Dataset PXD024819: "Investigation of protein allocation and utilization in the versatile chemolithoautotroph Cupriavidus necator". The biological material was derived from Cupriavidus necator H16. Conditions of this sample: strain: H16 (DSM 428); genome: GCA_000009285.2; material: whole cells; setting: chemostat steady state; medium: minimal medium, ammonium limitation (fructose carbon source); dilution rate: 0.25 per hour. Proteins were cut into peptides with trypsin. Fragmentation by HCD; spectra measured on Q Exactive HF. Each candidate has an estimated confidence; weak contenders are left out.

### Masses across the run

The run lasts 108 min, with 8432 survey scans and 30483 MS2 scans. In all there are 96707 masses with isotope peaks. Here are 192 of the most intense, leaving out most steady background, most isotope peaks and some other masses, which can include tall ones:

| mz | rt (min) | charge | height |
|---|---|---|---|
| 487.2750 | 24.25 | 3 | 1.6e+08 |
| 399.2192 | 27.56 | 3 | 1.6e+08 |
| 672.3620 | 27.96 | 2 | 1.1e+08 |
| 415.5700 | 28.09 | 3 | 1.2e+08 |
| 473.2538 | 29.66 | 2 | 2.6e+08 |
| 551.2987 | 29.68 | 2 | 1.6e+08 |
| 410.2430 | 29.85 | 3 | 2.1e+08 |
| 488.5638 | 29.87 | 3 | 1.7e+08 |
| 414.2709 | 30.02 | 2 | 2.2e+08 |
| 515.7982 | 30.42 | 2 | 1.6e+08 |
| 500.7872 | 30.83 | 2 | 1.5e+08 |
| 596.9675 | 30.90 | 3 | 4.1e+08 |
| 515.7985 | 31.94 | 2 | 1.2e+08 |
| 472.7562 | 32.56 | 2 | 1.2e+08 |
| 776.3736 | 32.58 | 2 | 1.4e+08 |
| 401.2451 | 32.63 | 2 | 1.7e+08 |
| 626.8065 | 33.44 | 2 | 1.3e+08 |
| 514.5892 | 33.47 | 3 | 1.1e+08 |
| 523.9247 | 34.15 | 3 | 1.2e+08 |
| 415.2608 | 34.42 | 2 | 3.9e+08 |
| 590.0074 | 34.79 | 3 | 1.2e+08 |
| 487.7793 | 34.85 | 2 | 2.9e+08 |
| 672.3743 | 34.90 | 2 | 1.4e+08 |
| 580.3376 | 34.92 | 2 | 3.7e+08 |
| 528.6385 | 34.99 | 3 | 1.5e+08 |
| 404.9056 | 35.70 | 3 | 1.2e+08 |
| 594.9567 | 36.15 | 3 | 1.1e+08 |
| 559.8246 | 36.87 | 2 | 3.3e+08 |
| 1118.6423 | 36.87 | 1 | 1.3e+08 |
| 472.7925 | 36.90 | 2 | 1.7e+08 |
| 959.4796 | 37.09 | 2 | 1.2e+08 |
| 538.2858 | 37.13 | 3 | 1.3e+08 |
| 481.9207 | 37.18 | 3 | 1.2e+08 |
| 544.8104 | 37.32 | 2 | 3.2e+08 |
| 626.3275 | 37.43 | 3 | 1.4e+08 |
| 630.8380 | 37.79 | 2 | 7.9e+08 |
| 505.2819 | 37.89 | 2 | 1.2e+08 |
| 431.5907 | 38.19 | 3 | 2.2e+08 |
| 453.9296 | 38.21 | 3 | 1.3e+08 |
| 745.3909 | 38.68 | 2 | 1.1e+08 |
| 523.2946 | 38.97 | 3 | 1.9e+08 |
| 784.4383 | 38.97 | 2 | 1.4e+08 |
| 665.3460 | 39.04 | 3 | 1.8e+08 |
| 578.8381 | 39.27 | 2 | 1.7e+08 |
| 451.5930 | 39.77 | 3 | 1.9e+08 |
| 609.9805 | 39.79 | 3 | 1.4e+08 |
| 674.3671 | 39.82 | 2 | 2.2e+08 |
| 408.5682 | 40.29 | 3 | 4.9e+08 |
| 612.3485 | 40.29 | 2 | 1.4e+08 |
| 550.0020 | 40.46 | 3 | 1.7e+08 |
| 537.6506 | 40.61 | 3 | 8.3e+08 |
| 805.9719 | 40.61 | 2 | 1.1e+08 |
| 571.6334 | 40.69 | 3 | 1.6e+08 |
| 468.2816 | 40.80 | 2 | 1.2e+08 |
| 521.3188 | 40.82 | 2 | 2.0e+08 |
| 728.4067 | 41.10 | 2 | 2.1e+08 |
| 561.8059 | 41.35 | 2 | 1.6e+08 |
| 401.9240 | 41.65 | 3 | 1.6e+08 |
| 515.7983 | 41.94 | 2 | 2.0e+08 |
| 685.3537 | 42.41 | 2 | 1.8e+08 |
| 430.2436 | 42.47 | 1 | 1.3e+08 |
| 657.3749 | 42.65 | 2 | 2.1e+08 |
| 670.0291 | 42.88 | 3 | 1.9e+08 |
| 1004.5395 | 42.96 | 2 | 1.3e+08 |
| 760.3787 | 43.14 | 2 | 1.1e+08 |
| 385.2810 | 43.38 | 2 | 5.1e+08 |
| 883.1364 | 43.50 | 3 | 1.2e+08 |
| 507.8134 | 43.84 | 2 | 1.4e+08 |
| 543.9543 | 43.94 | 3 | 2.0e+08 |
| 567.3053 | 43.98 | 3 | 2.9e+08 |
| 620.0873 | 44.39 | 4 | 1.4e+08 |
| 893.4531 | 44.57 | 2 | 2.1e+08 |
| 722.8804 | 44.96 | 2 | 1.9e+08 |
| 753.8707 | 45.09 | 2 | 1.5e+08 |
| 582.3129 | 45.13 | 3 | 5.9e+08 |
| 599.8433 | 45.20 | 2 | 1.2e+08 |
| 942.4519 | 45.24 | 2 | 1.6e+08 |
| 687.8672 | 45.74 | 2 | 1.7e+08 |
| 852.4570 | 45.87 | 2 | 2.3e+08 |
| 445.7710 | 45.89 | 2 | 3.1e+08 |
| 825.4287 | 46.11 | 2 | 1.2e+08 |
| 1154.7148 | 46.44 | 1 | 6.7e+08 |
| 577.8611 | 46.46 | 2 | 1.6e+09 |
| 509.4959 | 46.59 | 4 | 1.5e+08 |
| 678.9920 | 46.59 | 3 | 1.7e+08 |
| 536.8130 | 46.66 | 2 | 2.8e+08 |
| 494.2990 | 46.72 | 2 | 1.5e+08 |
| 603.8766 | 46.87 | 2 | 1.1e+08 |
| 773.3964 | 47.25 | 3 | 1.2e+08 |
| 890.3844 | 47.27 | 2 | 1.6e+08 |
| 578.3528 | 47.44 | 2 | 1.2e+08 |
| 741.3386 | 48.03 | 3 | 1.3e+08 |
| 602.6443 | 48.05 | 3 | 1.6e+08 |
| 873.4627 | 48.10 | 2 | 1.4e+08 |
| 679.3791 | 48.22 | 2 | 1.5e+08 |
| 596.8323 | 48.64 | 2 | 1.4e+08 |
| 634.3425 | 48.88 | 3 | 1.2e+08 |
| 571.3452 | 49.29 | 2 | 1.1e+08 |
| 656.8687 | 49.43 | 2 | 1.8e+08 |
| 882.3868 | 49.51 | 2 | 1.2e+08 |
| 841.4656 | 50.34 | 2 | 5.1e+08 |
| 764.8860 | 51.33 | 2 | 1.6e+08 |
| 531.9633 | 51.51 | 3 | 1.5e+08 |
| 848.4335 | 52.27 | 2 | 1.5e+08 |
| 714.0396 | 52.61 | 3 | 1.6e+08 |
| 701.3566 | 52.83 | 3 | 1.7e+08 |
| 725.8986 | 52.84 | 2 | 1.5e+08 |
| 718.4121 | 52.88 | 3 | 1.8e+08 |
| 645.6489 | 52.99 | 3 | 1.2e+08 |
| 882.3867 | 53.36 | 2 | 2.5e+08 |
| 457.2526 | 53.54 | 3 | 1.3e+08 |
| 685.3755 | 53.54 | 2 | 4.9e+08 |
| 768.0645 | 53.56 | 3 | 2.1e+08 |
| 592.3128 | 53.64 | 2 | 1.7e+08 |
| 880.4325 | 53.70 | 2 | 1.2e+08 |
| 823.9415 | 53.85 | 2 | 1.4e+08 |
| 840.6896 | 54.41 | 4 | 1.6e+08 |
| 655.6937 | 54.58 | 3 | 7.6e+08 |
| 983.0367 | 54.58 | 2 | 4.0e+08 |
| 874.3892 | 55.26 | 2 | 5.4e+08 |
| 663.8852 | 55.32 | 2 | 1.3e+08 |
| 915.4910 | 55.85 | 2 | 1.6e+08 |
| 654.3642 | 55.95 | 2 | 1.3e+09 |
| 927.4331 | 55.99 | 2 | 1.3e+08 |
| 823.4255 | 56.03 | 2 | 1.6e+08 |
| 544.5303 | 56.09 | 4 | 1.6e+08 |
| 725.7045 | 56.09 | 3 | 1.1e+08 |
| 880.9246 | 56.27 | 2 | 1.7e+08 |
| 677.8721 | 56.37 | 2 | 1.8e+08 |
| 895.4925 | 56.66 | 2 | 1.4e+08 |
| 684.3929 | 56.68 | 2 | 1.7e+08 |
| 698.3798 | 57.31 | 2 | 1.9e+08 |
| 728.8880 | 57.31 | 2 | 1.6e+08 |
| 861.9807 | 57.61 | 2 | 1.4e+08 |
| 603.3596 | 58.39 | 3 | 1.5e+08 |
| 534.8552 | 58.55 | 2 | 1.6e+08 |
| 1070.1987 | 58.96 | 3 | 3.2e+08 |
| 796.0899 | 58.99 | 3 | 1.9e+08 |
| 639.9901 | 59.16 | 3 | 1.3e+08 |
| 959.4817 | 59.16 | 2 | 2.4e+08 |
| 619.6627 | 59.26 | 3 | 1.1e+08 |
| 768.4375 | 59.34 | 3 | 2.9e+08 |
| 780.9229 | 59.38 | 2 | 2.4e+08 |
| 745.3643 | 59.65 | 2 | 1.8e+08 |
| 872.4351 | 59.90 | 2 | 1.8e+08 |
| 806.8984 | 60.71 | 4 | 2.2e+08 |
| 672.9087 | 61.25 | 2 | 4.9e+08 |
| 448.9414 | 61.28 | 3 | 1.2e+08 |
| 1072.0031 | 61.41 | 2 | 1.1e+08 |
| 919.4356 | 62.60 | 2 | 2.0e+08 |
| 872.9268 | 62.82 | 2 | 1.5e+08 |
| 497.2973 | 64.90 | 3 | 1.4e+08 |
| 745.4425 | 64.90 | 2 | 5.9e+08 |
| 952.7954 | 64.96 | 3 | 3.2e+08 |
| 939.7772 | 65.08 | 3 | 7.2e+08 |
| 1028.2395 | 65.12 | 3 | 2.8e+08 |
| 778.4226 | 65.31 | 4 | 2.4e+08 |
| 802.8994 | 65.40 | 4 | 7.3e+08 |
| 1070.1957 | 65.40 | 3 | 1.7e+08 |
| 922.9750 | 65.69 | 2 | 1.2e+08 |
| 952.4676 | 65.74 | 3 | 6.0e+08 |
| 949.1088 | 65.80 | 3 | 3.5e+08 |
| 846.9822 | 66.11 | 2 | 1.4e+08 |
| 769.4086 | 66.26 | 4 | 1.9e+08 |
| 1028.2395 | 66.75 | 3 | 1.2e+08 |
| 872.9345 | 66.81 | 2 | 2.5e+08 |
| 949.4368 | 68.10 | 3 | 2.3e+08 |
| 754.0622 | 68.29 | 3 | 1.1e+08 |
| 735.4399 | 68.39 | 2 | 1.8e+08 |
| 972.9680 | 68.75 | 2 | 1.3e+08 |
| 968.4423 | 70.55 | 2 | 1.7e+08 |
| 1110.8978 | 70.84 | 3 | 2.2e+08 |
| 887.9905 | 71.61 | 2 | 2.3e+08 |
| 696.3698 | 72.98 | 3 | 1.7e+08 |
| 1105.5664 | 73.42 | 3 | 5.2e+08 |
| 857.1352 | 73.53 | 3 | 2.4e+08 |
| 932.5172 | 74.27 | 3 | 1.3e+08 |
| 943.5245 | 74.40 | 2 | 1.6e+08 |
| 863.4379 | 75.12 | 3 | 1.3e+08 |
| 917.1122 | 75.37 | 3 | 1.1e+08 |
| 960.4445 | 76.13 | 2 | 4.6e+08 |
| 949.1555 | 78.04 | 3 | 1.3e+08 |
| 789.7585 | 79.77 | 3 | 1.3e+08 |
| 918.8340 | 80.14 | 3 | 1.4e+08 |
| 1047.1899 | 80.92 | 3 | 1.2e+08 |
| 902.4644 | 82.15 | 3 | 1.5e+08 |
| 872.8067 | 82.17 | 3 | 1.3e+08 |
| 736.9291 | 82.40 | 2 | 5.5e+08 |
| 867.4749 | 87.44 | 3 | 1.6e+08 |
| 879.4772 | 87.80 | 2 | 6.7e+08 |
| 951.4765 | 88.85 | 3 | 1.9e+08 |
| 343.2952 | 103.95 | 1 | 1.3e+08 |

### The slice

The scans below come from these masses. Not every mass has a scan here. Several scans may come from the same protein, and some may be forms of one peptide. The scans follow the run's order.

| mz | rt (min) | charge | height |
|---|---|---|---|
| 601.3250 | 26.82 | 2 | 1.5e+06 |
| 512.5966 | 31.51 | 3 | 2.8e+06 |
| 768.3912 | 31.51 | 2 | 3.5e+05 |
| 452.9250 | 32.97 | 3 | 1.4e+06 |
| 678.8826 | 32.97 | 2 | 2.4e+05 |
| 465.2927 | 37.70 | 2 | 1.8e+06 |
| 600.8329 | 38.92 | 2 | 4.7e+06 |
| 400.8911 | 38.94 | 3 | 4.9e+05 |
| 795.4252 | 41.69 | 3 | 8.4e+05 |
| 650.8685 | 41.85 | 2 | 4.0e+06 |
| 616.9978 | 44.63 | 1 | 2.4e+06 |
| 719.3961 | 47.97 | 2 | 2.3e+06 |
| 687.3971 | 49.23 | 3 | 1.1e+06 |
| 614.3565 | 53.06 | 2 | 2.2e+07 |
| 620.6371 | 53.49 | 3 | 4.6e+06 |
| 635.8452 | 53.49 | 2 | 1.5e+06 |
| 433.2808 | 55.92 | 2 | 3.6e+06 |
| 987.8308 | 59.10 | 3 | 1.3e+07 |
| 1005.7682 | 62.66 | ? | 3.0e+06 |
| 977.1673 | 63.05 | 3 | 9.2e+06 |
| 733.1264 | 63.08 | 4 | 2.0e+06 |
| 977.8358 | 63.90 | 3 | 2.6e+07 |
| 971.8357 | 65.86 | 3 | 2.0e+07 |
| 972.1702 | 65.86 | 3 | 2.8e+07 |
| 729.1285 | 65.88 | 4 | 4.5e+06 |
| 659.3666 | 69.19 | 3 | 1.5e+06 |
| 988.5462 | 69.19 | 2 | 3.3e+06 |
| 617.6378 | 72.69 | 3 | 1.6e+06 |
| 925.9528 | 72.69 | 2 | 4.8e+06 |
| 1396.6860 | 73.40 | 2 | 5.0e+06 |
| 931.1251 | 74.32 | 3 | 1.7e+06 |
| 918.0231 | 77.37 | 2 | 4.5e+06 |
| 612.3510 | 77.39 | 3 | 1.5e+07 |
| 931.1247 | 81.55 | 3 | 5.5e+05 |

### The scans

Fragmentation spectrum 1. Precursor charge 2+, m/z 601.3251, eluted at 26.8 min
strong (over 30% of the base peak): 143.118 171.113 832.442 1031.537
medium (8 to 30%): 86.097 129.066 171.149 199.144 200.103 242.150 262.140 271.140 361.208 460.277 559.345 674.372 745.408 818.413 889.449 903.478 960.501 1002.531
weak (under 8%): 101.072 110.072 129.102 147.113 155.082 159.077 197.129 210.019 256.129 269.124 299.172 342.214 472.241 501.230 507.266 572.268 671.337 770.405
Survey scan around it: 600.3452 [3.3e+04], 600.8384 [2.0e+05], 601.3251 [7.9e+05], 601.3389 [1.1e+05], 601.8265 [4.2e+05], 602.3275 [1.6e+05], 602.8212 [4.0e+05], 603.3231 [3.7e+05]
Fragment assignments:
* 143.118 = a2
* 171.113 = b2
* 1031.537 = y11
* 832.442 = y8
* 960.501 = y10
* 745.408 = y7
* 460.277 = y4
* 199.144 = int. VV
* 361.208 = y3
* 674.372 = y6
* 171.149 = int. VV-CO
* 262.140 = y2
* 242.150 = b3
* 903.478 = y9
* 200.103 = int. AGA
* 559.345 = y5
* 129.066 = int. AG
* 299.172 = b4
* 129.102 = y1-H2O
* 472.241 = y10-NH3++
* 147.113 = y1
* 159.077 = int. AS
* 507.266 = y11-H2O++
* 101.072 = int. AG-CO
Candidate: AVAGASADVVVDK
Match probability: 99%

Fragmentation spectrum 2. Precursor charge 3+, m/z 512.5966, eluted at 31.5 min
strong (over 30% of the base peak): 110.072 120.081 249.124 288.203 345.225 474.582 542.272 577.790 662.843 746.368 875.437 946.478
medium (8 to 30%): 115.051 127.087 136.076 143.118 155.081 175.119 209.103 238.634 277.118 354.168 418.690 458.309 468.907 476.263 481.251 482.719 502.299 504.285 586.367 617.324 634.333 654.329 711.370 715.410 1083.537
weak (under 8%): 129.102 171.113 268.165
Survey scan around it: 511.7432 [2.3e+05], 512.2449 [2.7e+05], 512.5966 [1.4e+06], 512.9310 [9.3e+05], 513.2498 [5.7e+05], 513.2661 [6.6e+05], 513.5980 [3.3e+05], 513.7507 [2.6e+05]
Fragment assignments:
* 662.843 = y12++
* 474.582 = y13+++
* 946.478 = y8
* 542.272 = y9++
* 288.203 = y2
* 345.225 = y3
* 110.072 = imm H
* 875.437 = y7
* 577.790 = y10++
* 458.309 = y4
* 711.370 = y13++
* 175.119 = y1
* 715.410 = y6
* 586.367 = y5
* 209.103 = int. AH
* 634.333 = y11++
* 155.081 = int. GP
* 654.329 = y12-NH3++
* 127.087 = int. GP-CO
* 115.051 = b2
* 143.118 = int. GL-CO
* 476.263 = int. PGLAH
* 1083.537 = y9
* 171.113 = int. GL
* 268.165 = int. PGL
Candidate: GGPGLAHAC(+57.02)EQLGLR
Match probability: 99%

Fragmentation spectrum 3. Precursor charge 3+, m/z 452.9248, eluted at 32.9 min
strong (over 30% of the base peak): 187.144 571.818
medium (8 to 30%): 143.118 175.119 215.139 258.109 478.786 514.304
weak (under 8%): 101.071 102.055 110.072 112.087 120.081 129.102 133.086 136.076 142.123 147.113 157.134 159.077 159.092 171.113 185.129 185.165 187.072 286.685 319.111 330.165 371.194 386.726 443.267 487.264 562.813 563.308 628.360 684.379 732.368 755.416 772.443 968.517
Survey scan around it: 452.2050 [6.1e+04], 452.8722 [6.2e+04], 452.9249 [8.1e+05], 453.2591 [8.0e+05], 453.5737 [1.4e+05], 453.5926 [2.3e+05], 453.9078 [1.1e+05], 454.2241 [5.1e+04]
Fragment assignments:
* 571.818 = y10++
* 187.144 = a2
* 514.304 = y9++
* 175.119 = y1
* 258.109 = int. EQ
* 215.139 = b2
* 478.786 = y8++
* 101.071 = imm Q
* 187.072 = int. DA
* 755.416 = y6-NH3
* 628.360 = y11++
* 443.267 = y7++
* 684.379 = y5-NH3
* 386.726 = y6++
* 159.077 = int. DA-CO
* 286.685 = y4++
* 563.308 = y10-NH3++
* 102.055 = imm E
* 157.134 = int. AL-CO
* 330.165 = b3
* 772.443 = y6
* 371.194 = int. EQI
* 562.813 = y10-H2O++
* 112.087 = imm R-NH3
* 185.129 = int. AL
Candidate: TIDAALAEQIRR
Match probability: 99%

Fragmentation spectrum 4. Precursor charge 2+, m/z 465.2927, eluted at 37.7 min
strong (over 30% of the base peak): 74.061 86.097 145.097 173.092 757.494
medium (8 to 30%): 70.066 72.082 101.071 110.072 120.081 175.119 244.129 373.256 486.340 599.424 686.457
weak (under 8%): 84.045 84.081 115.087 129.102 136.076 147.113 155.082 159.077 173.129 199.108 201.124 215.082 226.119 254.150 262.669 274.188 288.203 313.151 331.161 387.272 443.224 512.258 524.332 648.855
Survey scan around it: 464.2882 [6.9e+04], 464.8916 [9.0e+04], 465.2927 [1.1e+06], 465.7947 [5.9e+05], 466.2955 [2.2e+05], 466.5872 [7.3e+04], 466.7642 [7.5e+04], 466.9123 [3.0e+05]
Fragment assignments:
* 145.097 = a2
* 173.092 = b2
* 757.494 = y7
* 86.097 = imm L/I
* 74.061 = a1
* 486.340 = y4
* 686.457 = y6
* 72.082 = imm V
* 175.119 = y1
* 599.424 = y5
* 373.256 = y3
* 244.129 = b3
* 274.188 = y2
* 313.151 = b4-H2O
* 201.124 = int. SL
* 159.077 = int. AS
* 155.082 = b2-H2O
* 173.129 = int. SL-CO
* 226.119 = b3-H2O
* 331.161 = b4
Candidate: TAASLLVVR
Match probability: 99%

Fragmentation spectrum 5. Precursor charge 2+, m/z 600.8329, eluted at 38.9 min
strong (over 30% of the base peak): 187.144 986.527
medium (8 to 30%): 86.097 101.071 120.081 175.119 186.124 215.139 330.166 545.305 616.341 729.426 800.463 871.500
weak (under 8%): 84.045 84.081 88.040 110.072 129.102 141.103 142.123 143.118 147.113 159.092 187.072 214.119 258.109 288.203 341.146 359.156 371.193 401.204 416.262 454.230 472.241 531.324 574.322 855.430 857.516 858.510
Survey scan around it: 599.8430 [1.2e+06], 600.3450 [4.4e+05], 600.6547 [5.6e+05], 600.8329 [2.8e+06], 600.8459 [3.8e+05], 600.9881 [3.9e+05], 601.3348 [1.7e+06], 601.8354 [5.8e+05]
Relative to scan 3, the neutral mass is about 156.10 Da lighter. The peaks in common include that scan's b2, b3 and y1. Moved by the same mass: that scan's y6 to 616.341 (y5 here).
Fragment assignments:
* 187.144 = a2
* 986.527 = y9
* 616.341 = y5
* 86.097 = imm L/I
* 729.426 = y6
* 215.139 = b2
* 800.463 = y7
* 871.500 = y8
* 330.166 = b3
* 175.119 = y1
* 101.071 = imm Q
* 545.305 = y4
* 454.230 = b5-H2O
* 258.109 = int. EQ
* 401.204 = b4
* 416.262 = y3
* 84.045 = imm E-H2O
* 187.072 = int. DA
* 472.241 = b5
* 371.193 = int. EQI
* 88.040 = imm D
* 288.203 = y2
Candidate: TIDAALAEQIR
Match probability: 99%

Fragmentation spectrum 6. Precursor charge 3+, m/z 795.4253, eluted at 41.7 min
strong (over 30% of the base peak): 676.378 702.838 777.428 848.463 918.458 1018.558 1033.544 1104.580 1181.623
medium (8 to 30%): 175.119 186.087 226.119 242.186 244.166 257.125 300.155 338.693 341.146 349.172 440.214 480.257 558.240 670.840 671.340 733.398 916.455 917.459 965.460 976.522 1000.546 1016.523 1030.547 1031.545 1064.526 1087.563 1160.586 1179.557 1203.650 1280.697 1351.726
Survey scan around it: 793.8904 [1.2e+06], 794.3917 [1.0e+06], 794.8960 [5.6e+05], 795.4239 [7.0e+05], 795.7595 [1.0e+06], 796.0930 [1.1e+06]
Fragment assignments:
* 676.378 = y6
* 1033.544 = y10
* 777.428 = y7
* 848.463 = y8
* 1104.580 = y11
* 1018.558 = b9
* 1181.623 = b10
* 976.522 = y9
* 226.119 = int. PQ
* 257.125 = int. AGQ
* 1016.523 = y10-NH3
* 242.186 = b2
* 480.257 = y4
* 1280.697 = b11
* 1000.546 = b9-H2O
* 1203.650 = y12
* 338.693 = y6++
* 733.398 = y14++
* 1087.563 = y11-NH3
* 186.087 = int. GQ
* 175.119 = y1
* 1351.726 = b12
Candidate: LKPQTTYSVYVAGQATPVASFR
Match probability: 99%

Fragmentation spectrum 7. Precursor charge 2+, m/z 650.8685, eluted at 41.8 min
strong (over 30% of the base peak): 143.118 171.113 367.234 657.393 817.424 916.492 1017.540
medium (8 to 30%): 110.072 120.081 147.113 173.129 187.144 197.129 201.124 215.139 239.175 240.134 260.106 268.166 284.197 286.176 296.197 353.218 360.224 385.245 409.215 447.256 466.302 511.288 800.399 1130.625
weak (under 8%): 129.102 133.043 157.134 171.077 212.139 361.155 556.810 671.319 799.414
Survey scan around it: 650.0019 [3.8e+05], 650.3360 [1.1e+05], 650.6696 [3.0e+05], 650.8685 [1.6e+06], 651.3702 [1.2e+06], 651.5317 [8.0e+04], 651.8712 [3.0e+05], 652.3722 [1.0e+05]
Fragment assignments:
* 817.424 = y7
* 657.393 = y6
* 171.113 = b2
* 1017.540 = y9
* 916.492 = y8
* 367.234 = b4-H2O
* 143.118 = a2
* 385.245 = b4
* 284.197 = b3
* 447.256 = y4
* 1130.625 = y10
* 215.139 = int. LT
* 409.215 = y7++
* 268.166 = int. ALT-H2O
* 147.113 = y1
* 800.399 = y7-NH3
* 187.144 = int. LT-CO
* 173.129 = int. TV-CO
* 466.302 = b5-H2O
* 201.124 = int. TV
* 260.106 = int. VC(+57.02)
* 511.288 = int. PLSNV
* 197.129 = int. LT-H2O
* 360.224 = y3
* 286.176 = int. ALT
* 133.043 = imm C(cam)
* 556.810 = y10-H2O++
* 129.102 = y1-H2O
* 799.414 = y7-H2O
* 361.155 = int. TVC(+57.02)
Candidate: VALTVC(+57.02)PLSNVK
Match probability: 99%

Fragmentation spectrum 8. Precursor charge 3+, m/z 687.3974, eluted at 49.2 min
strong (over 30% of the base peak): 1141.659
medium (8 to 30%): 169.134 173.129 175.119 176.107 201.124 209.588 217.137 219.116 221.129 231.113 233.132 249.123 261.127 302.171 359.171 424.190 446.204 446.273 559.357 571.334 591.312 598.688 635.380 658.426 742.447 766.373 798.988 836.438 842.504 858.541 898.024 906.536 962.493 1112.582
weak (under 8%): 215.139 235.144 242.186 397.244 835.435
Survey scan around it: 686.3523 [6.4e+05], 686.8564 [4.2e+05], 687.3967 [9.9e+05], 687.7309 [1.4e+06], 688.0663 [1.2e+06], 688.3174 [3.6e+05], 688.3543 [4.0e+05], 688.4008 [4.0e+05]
Fragment assignments:
* 1141.659 = y11
* 559.357 = y5
* 842.504 = y16++
* 221.129 = a2
* 658.426 = y6
* 742.447 = y14++
* 635.380 = y12++
* 446.273 = y4
* 175.119 = y1
* 898.024 = y17-NH3++
* 906.536 = y17++
* 249.123 = b2
* 231.113 = b2-H2O
* 359.171 = b3-H2O
* 201.124 = int. SI
* 571.334 = y11++
* 798.988 = y15++
* 446.204 = b4-H2O
* 302.171 = int. SIT
* 858.541 = y8
* 173.129 = int. SI-CO
* 215.139 = int. IT
* 242.186 = int. LK
Candidate: FTQSITLKPGESLVLTGLR
Match probability: 99%

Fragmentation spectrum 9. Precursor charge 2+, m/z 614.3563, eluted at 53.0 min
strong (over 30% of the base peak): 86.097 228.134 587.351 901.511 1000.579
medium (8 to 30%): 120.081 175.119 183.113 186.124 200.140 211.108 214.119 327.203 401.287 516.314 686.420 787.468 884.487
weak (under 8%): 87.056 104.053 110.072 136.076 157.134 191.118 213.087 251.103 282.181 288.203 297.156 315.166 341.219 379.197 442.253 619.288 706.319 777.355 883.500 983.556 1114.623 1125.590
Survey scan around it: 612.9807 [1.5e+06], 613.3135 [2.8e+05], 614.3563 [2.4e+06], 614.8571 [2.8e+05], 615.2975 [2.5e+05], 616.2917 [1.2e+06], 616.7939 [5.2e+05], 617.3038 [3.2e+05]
Fragment assignments:
* 228.134 = b2
* 86.097 = imm L/I
* 901.511 = y8
* 587.351 = y5
* 1000.579 = y9
* 787.468 = y7
* 686.420 = y6
* 401.287 = y3
* 211.108 = b2-NH3
* 175.119 = y1
* 186.124 = int. NV-CO
* 214.119 = int. NV
* 884.487 = y8-NH3
* 200.140 = a2
* 327.203 = b3
* 516.314 = y4
* 883.500 = y8-H2O
* 983.556 = y9-NH3
* 288.203 = y2
* 1114.623 = y10
* 87.056 = imm N
* 442.253 = y8-H2O++
* 315.166 = int. VNT
* 297.156 = int. VNT-H2O
Candidate: LNVNTVADLLR
Match probability: 99%

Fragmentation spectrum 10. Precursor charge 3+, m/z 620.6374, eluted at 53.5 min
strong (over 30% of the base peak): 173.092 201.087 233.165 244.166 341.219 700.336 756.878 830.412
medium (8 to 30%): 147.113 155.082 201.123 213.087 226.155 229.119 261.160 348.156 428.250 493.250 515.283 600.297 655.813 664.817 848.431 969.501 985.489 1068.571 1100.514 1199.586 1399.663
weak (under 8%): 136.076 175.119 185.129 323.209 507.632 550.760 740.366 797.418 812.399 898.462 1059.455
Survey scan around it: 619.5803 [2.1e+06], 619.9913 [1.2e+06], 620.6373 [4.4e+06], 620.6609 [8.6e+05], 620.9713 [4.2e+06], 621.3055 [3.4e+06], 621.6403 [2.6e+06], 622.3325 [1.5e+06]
Fragment assignments:
* 201.087 = b2
* 173.092 = a2
* 700.336 = y12++
* 341.219 = y3
* 233.165 = int. FL-CO
* 756.878 = y13++
* 830.412 = y14++
* 244.166 = y2
* 348.156 = b3
* 261.160 = int. FL
* 1100.514 = y9
* 848.431 = y7
* 664.817 = y11++
* 985.489 = y8
* 600.297 = y10++
* 229.119 = int. EV
* 1199.586 = y10
* 515.283 = y5
* 1399.663 = y12
* 428.250 = y4
* 655.813 = y11-H2O++
* 201.123 = int. EV-CO
* 493.250 = y8++
* 147.113 = y1
* 226.155 = y2-H2O
* 185.129 = int. LA
* 550.760 = y9++
* 323.209 = y3-H2O
Candidate: AEFLAEVDHFWSSPPK
Match probability: 99%

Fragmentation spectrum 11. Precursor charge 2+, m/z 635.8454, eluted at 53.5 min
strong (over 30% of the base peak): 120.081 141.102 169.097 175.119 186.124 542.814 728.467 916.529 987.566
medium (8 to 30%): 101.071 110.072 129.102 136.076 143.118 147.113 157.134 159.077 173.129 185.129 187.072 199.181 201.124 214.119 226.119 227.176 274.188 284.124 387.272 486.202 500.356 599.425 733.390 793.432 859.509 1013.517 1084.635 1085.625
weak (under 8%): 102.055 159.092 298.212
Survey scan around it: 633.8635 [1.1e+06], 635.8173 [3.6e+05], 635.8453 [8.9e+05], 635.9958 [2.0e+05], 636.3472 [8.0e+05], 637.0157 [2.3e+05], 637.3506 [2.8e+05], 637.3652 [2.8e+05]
Fragment assignments:
* 542.814 = y10++
* 916.529 = y8
* 987.566 = y9
* 169.097 = int. AP
* 141.102 = int. AP-CO
* 728.467 = y6
* 175.119 = y1
* 159.077 = a2
* 199.181 = int. LL-CO
* 599.425 = y5
* 226.119 = int. PAG
* 284.124 = b3
* 859.509 = y7
* 500.356 = y4
* 227.176 = int. LL
* 387.272 = y3
* 274.188 = y2
* 187.072 = b2
* 486.202 = int. PAGME
* 102.055 = imm E
Candidate: DAPAGMEVLLVR
Match probability: 99%

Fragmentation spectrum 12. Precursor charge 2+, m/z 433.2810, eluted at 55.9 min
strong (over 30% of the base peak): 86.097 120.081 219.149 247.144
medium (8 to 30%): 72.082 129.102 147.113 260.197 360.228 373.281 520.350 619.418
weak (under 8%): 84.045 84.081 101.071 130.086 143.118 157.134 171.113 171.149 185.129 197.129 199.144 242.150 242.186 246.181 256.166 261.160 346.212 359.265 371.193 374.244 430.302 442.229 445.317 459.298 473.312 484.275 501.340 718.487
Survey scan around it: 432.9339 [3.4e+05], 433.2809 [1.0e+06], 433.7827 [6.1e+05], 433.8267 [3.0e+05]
Fragment assignments:
* 120.081 = imm F
* 219.149 = a2
* 86.097 = imm L/I
* 247.144 = b2
* 619.418 = y5
* 72.082 = imm V
* 360.228 = int. VFL
* 129.102 = y1-H2O
* 260.197 = y2
* 520.350 = y4
* 147.113 = y1
* 373.281 = y3
* 346.212 = b3
* 242.186 = y2-H2O
* 84.081 = imm K-NH3
* 261.160 = int. FL
* 130.086 = y1-NH3
* 718.487 = y6
* 473.312 = int. VFLL
* 459.298 = int. VVFL
* 374.244 = int. FLL
* 199.144 = int. VV
* 171.149 = int. VV-CO
Candidate: FVVFLLK
Match probability: 99%

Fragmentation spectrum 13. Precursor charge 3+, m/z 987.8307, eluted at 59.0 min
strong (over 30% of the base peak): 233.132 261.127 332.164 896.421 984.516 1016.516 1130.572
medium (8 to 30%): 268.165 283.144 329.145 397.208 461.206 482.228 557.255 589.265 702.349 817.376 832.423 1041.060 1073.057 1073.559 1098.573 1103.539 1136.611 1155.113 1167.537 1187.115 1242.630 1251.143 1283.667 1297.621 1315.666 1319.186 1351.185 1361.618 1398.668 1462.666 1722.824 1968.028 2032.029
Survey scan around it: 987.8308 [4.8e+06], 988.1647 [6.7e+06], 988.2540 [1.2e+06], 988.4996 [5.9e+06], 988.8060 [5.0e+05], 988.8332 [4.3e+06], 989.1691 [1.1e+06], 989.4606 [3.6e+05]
Fragment assignments:
* 261.127 = b2
* 233.132 = a2
* 332.164 = b3
* 1016.516 = y19++
* 1130.572 = y21++
* 896.421 = y8
* 461.206 = b4
* 1187.115 = y22++
* 589.265 = b5
* 1073.559 = y20++ isotope
* 329.145 = int. AEQ
* 1462.666 = y14
* 268.165 = b3-CH4SO
* 1167.537 = y11
* 1073.057 = y20++
* 2032.029 = y19
* 1315.666 = y24++
* 1242.630 = y23-NH3++
* 1361.618 = y13
* 702.349 = b6
* 817.376 = b7
* 1722.824 = y16
* 1251.143 = y23++
* 1351.185 = y25++
* 397.208 = b4-CH4SO
Candidate: M(+15.99)LAEQIDIPIVFITGHGDVPM(+31.99)AVSTMK
Match probability: 25%
Could also be: M(+15.99)LAEQIDIPIVFITGHGDVPMAVSTM(+31.99)K (prob. 15%)

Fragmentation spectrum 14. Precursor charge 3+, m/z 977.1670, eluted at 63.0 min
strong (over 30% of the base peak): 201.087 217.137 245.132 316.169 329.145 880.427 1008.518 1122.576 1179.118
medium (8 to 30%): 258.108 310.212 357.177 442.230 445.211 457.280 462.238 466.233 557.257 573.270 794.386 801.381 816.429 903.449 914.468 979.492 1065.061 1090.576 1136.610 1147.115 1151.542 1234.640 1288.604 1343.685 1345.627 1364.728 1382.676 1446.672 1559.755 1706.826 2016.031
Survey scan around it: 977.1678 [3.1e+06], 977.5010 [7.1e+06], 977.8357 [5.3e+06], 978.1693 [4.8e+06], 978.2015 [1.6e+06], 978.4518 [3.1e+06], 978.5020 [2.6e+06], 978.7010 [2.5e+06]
Fragment assignments:
* 1008.518 = y19++
* 217.137 = a2
* 245.132 = b2
* 1122.576 = y21++
* 316.169 = b3
* 880.427 = y8
* 329.145 = int. AEQ
* 1179.118 = y22++
* 201.087 = int. AE
* 466.233 = y4
* 1446.672 = y14
* 573.270 = b5
* 445.211 = b4
* 1090.576 = y21-CH4SO++
* 1345.627 = y13
* 1065.061 = y20++
* 1151.542 = y11
* 1234.640 = y23-NH3++
* 1706.826 = y16
* 310.212 = int. PIV
* 2016.031 = y19
* 816.429 = y8-CH4SO
* 801.381 = b7
* 442.230 = int. LAEQ
* 258.108 = int. EQ
* 357.177 = int. QID
* 1288.604 = y12
* 1147.115 = y22-CH4SO++
* 979.492 = y9
* 1559.755 = y15
* 457.280 = int. PIVF
* 914.468 = b8
* 903.449 = y17++
* 1382.676 = y14-CH4SO
Candidate: MLAEQIDIPIVFITGHGDVPM(+15.99)AVSTMK
Match probability: 98%

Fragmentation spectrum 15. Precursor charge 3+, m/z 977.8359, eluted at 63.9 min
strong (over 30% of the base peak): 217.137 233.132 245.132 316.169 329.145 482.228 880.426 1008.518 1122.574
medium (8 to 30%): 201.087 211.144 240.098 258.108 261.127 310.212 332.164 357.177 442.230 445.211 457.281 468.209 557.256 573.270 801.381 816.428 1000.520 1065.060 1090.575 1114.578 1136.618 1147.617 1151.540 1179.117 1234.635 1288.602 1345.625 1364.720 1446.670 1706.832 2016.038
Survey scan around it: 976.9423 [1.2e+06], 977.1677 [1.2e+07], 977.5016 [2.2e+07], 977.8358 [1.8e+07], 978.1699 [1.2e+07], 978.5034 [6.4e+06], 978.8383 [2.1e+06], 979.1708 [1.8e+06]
Fragment assignments:
* 217.137 = a2
* 1008.518 = y19++
* 245.132 = b2
* 316.169 = b3
* 1122.574 = y21++
* 329.145 = int. AEQ
* 880.426 = y8
* 482.228 = y4
* 1179.117 = y22++
* 201.087 = int. AE
* 573.270 = b5
* 445.211 = b4
* 1446.670 = y14
* 1090.575 = y21-CH4SO++
* 1345.625 = y13
* 1151.540 = y11
* 1065.060 = y20++
* 258.108 = int. EQ
* 1706.832 = y16
* 310.212 = int. PIV
* 442.230 = int. LAEQ
* 1234.635 = y23-NH3++
* 2016.038 = y19
* 357.177 = int. QID
* 1288.602 = y12
* 457.281 = int. PIVF
* 801.381 = b7
* 816.428 = y8-CH4SO
* 211.144 = int. IP
* 240.098 = int. EQ-H2O
Candidate: MLAEQIDIPIVFITGHGDVPMAVSTM(+15.99)K at M+2
Match probability: 95%

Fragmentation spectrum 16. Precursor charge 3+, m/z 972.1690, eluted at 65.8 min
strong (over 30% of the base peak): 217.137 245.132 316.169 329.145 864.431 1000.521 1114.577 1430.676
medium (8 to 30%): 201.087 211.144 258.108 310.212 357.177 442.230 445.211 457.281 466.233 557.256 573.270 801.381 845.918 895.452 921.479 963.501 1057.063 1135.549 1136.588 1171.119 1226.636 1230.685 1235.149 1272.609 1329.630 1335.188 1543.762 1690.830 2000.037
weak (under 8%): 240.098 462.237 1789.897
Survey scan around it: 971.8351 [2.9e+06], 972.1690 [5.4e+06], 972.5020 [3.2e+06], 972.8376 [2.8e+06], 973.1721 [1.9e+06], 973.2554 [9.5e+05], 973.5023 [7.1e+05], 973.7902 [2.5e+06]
Fragment assignments:
* 1000.521 = y19++
* 217.137 = a2
* 245.132 = b2
* 1114.577 = y21++
* 316.169 = b3
* 864.431 = y8
* 1430.676 = y14
* 329.145 = int. AEQ
* 1171.119 = y22++
* 1135.549 = y11
* 1329.630 = y13
* 466.233 = y4
* 1057.063 = y20++
* 1690.830 = y16
* 2000.037 = y19
* 201.087 = int. AE
* 573.270 = b5
* 445.211 = b4
* 1272.609 = y12
* 1226.636 = y23-NH3++
* 310.212 = int. PIV
* 1543.762 = y15
* 442.230 = int. LAEQ
* 258.108 = int. EQ
* 211.144 = int. IP
* 845.918 = y16++
* 357.177 = int. QID
* 963.501 = y9
* 457.281 = int. PIVF
* 895.452 = y17++
* 1235.149 = y23++
* 801.381 = b7
* 1335.188 = y25++
* 1789.897 = y17
* 240.098 = int. EQ-H2O
Candidate: MLAEQIDIPIVFITGHGDVPMAVSTMK at M+1
Match probability: 99%

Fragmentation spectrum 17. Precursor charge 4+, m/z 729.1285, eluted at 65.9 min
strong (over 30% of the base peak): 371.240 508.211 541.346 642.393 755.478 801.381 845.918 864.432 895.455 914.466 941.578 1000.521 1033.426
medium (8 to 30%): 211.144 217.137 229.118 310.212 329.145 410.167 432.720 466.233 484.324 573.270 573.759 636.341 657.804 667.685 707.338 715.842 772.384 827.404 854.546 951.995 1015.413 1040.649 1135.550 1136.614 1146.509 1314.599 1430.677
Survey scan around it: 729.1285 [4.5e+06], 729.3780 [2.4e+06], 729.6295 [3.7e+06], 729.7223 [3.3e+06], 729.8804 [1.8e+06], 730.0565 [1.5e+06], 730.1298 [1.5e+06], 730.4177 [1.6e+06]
Compared with scan 14, the neutral mass is about 15.99 Da lighter. The peaks in common include that scan's b5, b7, b8 and y4. Shifted by that mass, divided by the ion's charge: scan 14's y8 to 864.432, y11 to 1135.550, y14 to 1430.677, y17++ to 895.455, y19++ to 1000.521.
Fragment assignments:
* 801.381 = b7
* 895.455 = y17++
* 1000.521 = y19++
* 864.432 = y8
* 845.918 = y16++
* 914.466 = b8
* 211.144 = int. IP
* 573.270 = b5
* 1135.550 = y11
* 772.384 = y15++
* 432.720 = y8++
* 466.233 = y4
* 217.137 = a2
* 636.341 = y6
* 715.842 = y14++
* 310.212 = int. PIV
* 329.145 = int. AEQ
* 951.995 = y18++
* 1430.677 = y14
* 229.118 = int. ID
Candidate: MLAEQIDIPIVFITGHGDVPMAVSTMK
Match probability: 90%

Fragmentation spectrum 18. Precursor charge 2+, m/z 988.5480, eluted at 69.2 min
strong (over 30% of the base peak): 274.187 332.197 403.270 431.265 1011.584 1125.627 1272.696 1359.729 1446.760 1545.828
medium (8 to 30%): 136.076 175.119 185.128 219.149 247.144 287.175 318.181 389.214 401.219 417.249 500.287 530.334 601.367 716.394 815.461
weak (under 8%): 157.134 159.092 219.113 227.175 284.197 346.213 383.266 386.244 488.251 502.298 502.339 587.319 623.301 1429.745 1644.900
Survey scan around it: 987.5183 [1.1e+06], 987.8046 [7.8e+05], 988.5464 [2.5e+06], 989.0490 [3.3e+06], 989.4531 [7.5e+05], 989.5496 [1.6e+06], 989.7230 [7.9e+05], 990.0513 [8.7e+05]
Fragment assignments:
* 1011.584 = y9
* 1446.760 = y13
* 274.187 = y2
* 332.197 = b3
* 1125.627 = y10
* 1545.828 = y14
* 431.265 = b4
* 1359.729 = y12
* 1272.696 = y11
* 403.270 = a4
* 601.367 = y5
* 716.394 = y6
* 175.119 = y1
* 185.128 = b2
* 318.181 = int. AFV
* 417.249 = int. AFVV
* 219.149 = int. FV-CO
* 389.214 = y3
* 247.144 = int. FV
* 815.461 = y7
* 530.334 = b5
* 219.113 = int. AF
* 502.339 = a5
* 502.298 = y4
* 1644.900 = y15
* 157.134 = a2
* 346.213 = int. FVV
* 1429.745 = y13-NH3
Candidate: LAFVVSSFNPVVDVIDVR
Match probability: 98%

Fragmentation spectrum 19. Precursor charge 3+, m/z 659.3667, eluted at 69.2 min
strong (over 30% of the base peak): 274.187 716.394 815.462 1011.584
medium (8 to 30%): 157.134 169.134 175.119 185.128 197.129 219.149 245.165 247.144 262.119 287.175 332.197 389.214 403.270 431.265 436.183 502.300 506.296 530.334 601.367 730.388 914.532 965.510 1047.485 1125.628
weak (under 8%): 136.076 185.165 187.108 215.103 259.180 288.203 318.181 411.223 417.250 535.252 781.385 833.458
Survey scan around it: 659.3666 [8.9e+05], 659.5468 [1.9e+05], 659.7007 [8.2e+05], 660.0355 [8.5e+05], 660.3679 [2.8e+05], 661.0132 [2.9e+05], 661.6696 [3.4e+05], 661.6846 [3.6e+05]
Same neutral mass as scan 18, in a different charge state and at about the same time. Recurring here: scan 18's y2, y3, y4, y5, y6, y7, y9 and y10.
Fragment assignments:
* 815.462 = y7
* 274.187 = y2
* 1011.584 = y9
* 716.394 = y6
* 601.367 = y5
* 332.197 = b3
* 185.128 = b2
* 169.134 = int. PV-CO
* 502.300 = y4
* 431.265 = b4
* 965.510 = b9
* 157.134 = a2
* 175.119 = y1
* 219.149 = int. FV-CO
* 530.334 = b5
* 914.532 = y8
* 403.270 = a4
* 262.119 = int. FN
* 247.144 = int. FV
* 506.296 = y9++
* 197.129 = int. PV
* 1125.628 = y10
* 436.183 = int. SSFN
* 389.214 = y3
* 318.181 = int. AFV
* 411.223 = int. PVVD
* 417.250 = int. AFVV
* 187.108 = int. VS
* 215.103 = int. VD
* 833.458 = b8-H2O
Candidate: LAFVVSSFNPVVDVIDVR
Match probability: 99%

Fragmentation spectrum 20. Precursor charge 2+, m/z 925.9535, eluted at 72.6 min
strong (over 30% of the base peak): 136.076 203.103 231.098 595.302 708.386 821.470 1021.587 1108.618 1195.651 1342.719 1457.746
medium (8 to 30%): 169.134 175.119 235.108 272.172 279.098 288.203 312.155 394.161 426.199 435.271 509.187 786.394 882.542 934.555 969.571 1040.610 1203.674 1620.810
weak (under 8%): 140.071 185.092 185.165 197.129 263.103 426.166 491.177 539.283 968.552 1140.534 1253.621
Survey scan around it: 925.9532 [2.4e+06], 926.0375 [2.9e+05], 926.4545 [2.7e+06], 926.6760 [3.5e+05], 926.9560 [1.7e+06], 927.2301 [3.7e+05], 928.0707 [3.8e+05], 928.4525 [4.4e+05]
Fragment assignments:
* 1195.651 = y10
* 231.098 = b2
* 1108.618 = y9
* 708.386 = y5
* 203.103 = a2
* 821.470 = y6
* 1342.719 = y11
* 1457.746 = y12
* 136.076 = imm Y
* 595.302 = y4
* 1021.587 = y8
* 934.555 = y7
* 175.119 = y1
* 288.203 = y2
* 1620.810 = y13
* 509.187 = b4
* 279.098 = int. YD
* 435.271 = y3
* 394.161 = b3
* 235.108 = int. FS
* 426.166 = int. YDF
* 263.103 = int. DF
* 491.177 = b4-H2O
Candidate: TEYDFSSSLILC(+57.02)FLR
Match probability: 99%
Likely interfering peptide: VLTM(+15.99)DLHADQIQGFFDIPVDNIYASPVLLGDLR, charge 4, m/z 926.23; its peaks: y8 882.542, y9 969.571, y10 1040.610, b10 1140.534, y11 1203.674, b11 1253.621

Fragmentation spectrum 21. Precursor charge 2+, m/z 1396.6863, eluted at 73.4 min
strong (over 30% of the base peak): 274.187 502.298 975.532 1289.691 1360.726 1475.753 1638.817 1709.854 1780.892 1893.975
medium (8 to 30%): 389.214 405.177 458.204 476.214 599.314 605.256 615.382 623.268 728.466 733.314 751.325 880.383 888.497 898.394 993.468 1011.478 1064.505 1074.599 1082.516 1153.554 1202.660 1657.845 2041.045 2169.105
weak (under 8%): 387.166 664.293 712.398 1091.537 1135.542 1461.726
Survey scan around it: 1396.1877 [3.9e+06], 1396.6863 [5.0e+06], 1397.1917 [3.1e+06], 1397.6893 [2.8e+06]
Fragment assignments:
* 274.187 = y2
* 1709.854 = y15
* 1780.892 = y16
* 1638.817 = y14
* 1475.753 = y13
* 975.532 = y8
* 1893.975 = y17
* 1360.726 = y12
* 1289.691 = y11
* 502.298 = y4
* 2041.045 = y18
* 389.214 = y3
* 1074.599 = y9
* 898.394 = b8
* 880.383 = b8-H2O
* 615.382 = y5
* 476.214 = b5-H2O
* 1082.516 = b10
* 1202.660 = y10
* 1011.478 = b9
* 605.256 = b6-H2O
* 1064.505 = b10-H2O
* 751.325 = b7
* 993.468 = b9-H2O
* 888.497 = y7
* 733.314 = b7-H2O
* 1153.554 = b11
* 728.466 = y6
* 623.268 = b6
* 405.177 = b4-H2O
* 2169.105 = y19
* 1135.542 = b11-H2O
Candidate: SFTSAEQFLAAYDASQVSC(+57.02)LILDVR at M+1
Match probability: 99%

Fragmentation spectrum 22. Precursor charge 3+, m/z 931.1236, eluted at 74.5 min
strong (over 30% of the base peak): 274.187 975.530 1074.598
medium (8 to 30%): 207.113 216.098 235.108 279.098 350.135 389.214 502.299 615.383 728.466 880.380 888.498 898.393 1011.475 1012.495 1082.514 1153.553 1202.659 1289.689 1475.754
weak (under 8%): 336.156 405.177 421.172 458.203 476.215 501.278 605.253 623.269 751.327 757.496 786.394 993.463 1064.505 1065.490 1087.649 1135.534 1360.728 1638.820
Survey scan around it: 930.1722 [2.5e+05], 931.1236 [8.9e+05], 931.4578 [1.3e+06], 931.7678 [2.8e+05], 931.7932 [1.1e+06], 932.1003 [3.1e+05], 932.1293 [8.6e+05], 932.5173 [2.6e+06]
Fragment assignments:
* 975.530 = y8
* 274.187 = y2
* 1074.598 = y9
* 502.299 = y4
* 389.214 = y3
* 888.498 = y7
* 615.383 = y5
* 1289.689 = y11
* 207.113 = a2
* 1202.659 = y10
* 728.466 = y6
* 350.135 = int. AYD
* 1082.514 = b10
* 1153.553 = b11
* 898.393 = b8
* 235.108 = b2
* 216.098 = int. SQ
* 1475.754 = y13
* 1011.475 = b9
* 279.098 = int. YD
* 880.380 = b8-H2O
* 1064.505 = b10-H2O
* 993.463 = b9-H2O
* 421.172 = int. AAYD
* 476.215 = b5-H2O
* 1135.534 = b11-H2O
* 751.327 = b7
* 1360.728 = y12
* 1638.820 = y14
* 605.253 = b6-H2O
* 336.156 = b3
* 1065.490 = b10-NH3
* 405.177 = b4-H2O
* 623.269 = b6
Candidate: SFTSAEQFLAAYDASQVSC(+57.02)LILDVR
Match probability: 99%

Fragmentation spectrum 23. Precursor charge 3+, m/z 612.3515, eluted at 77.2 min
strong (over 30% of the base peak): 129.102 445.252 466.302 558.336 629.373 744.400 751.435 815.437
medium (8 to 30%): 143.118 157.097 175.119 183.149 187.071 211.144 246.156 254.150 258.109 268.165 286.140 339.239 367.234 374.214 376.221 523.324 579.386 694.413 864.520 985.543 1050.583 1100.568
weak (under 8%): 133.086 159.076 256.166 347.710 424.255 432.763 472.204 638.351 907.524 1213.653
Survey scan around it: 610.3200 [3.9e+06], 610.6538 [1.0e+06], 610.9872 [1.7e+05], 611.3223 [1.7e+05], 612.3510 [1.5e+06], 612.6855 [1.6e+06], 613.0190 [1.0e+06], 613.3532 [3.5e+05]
Fragment assignments:
* 445.252 = y4
* 815.437 = y8
* 744.400 = y7
* 558.336 = y5
* 629.373 = y6
* 129.102 = a2
* 466.302 = int. PIGVV
* 374.214 = y3
* 367.234 = b4
* 183.149 = int. PI-CO
* 523.324 = b6
* 579.386 = int. PIGVVI
* 1100.568 = y11
* 175.119 = y1
* 339.239 = a4
* 211.144 = int. PI
* 187.071 = int. AD
* 246.156 = y2
* 985.543 = y10
* 268.165 = int. PIG
* 157.097 = b2
* 258.109 = int. ADA
* 254.150 = b3
* 286.140 = int. IDG
* 907.524 = b10
* 424.255 = b5
* 1213.653 = y12
* 256.166 = int. GVV
* 159.076 = int. AD-CO
Candidate: GVPIGVVIDGIADALAQAR
Match probability: 99%

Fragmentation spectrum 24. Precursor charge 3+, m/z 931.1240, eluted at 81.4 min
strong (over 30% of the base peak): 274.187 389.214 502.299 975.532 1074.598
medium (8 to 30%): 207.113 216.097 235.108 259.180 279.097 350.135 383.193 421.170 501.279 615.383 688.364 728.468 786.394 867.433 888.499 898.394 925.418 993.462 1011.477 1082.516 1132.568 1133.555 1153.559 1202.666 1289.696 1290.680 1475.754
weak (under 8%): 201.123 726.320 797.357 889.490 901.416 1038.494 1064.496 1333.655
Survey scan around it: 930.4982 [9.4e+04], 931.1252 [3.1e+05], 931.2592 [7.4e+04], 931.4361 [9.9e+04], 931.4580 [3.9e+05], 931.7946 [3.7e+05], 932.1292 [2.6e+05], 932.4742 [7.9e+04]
The same precursor as scan 22, but 7 min later. Recurring here: that scan's y5, y6, y7, y8, y9, y10, y11 and y13.
Fragment assignments:
* 975.532 = y8
* 274.187 = y2
* 1074.598 = y9
* 389.214 = y3
* 502.299 = y4
* 615.383 = y5
* 888.499 = y7
* 207.113 = a2
* 1289.696 = y11
* 728.468 = y6
* 350.135 = int. AYD
* 1082.516 = b10
* 1011.477 = b9
* 235.108 = b2
* 1153.559 = b11
* 1202.666 = y10
* 993.462 = b9-H2O
* 1475.754 = y13
* 898.394 = b8
* 279.097 = int. YD
* 216.097 = int. SQ
* 421.170 = int. AAYD
Candidate: SFTSAEQFLAAYDASQVSC(+57.02)LILDVR
Match probability: 99%

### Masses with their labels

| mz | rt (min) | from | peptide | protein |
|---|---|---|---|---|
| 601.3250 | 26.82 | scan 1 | AVAGASADVVVDK | Pilus assembly protein PilN (A0AAE5ZPE6) |
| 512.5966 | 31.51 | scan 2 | GGPGLAHAC(+57.02)EQLGLR | MBL fold metallo-hydrolase (Q0K0U9) |
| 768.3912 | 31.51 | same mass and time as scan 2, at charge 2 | GGPGLAHAC(+57.02)EQLGLR | MBL fold metallo-hydrolase (Q0K0U9) |
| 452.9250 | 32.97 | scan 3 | TIDAALAEQIRR | H16_A1014 |
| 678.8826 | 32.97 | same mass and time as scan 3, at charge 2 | TIDAALAEQIRR | H16_A1014 |
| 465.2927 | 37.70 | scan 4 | TAASLLVVR | MBL fold metallo-hydrolase (Q0K0U9) |
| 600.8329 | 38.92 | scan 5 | TIDAALAEQIR | H16_A1014 |
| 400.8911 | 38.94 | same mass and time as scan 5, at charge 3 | TIDAALAEQIR | H16_A1014 |
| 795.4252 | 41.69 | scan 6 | LKPQTTYSVYVAGQATPVASFR | YncE family protein (Q0K1N1) |
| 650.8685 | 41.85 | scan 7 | VALTVC(+57.02)PLSNVK | H16_A1014 |
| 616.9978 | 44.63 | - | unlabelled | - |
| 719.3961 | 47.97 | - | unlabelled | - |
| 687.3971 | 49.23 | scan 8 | FTQSITLKPGESLVLTGLR | Pilus assembly protein PilN (A0AAE5ZPE6) |
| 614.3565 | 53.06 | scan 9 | LNVNTVADLLR | Response regulator transcription factor (Q0KBW3) |
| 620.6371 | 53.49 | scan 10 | AEFLAEVDHFWSSPPK | H16_A1014 |
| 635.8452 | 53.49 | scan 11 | DAPAGMEVLLVR | MBL fold metallo-hydrolase (Q0K0U9) |
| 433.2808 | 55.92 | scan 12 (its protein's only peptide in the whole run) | FVVFLLK | Cupin domain-containing protein (Q0K1D1) (rests on one peptide) |
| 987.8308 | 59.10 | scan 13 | M(+15.99)LAEQIDIPIVFITGHGDVPM(+31.99)AVSTMK (only a guess) | Response regulator transcription factor (Q0KBW3), if the peptide is right |
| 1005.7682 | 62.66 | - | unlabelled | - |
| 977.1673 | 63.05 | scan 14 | MLAEQIDIPIVFITGHGDVPM(+15.99)AVSTMK | Response regulator transcription factor (Q0KBW3) |
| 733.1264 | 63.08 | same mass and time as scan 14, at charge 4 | MLAEQIDIPIVFITGHGDVPM(+15.99)AVSTMK | Response regulator transcription factor (Q0KBW3) |
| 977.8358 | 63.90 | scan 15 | MLAEQIDIPIVFITGHGDVPMAVSTM(+15.99)K at M+2 | Response regulator transcription factor (Q0KBW3) |
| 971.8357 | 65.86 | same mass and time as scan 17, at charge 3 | MLAEQIDIPIVFITGHGDVPMAVSTMK | Response regulator transcription factor (Q0KBW3) |
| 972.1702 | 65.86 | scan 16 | MLAEQIDIPIVFITGHGDVPMAVSTMK at M+1 | Response regulator transcription factor (Q0KBW3) |
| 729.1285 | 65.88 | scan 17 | MLAEQIDIPIVFITGHGDVPMAVSTMK | Response regulator transcription factor (Q0KBW3) |
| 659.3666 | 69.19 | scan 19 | LAFVVSSFNPVVDVIDVR | YncE family protein (Q0K1N1) |
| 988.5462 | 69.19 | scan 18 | LAFVVSSFNPVVDVIDVR | YncE family protein (Q0K1N1) |
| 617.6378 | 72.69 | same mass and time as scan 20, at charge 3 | TEYDFSSSLILC(+57.02)FLR | H16_A1014 |
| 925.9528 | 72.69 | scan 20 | TEYDFSSSLILC(+57.02)FLR | H16_A1014 |
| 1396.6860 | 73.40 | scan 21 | SFTSAEQFLAAYDASQVSC(+57.02)LILDVR at M+1 | Response regulator transcription factor (Q0KBW3) |
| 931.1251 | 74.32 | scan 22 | SFTSAEQFLAAYDASQVSC(+57.02)LILDVR | Response regulator transcription factor (Q0KBW3) |
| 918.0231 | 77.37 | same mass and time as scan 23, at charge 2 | GVPIGVVIDGIADALAQAR | H16_A1014 |
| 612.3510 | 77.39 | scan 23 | GVPIGVVIDGIADALAQAR | H16_A1014 |
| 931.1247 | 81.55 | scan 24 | SFTSAEQFLAAYDASQVSC(+57.02)LILDVR | Response regulator transcription factor (Q0KBW3) |

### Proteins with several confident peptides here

- Scans 1 and 8: 2 peptides of Pilus assembly protein PilN (E6A55_33995, A0AAE5ZPE6). These scans cover residues 271-283 and 497-515 of its 556 residues.
- Scans 2, 4 and 11: 3 peptides of MBL fold metallo-hydrolase (H16_B1588, Q0K0U9). These scans cover residues 20-40 and 137-151 of its 565 residues.
- Scans 3, 5, 7, 10, 20 and 23: 6 peptides of Adenine deaminase (H16_A1014, Q0KCW5). These scans cover residues 2-13, 112-145, 243-254 and 327-342 of its 351 residues.
- Scans 6, 18 and 19: 2 peptides of YncE family protein (H16_B1303, Q0K1N1). These scans cover residues 164-181 and 386-407 of its 459 residues.
- Scans 9, 14, 15, 16, 17, 21, 22 and 24: 3 peptides of Response regulator transcription factor (H16_A1372, Q0KBW3). These scans cover residues 41-65, 78-104 and 193-203 of its 210 residues. Scan 13 may belong here too.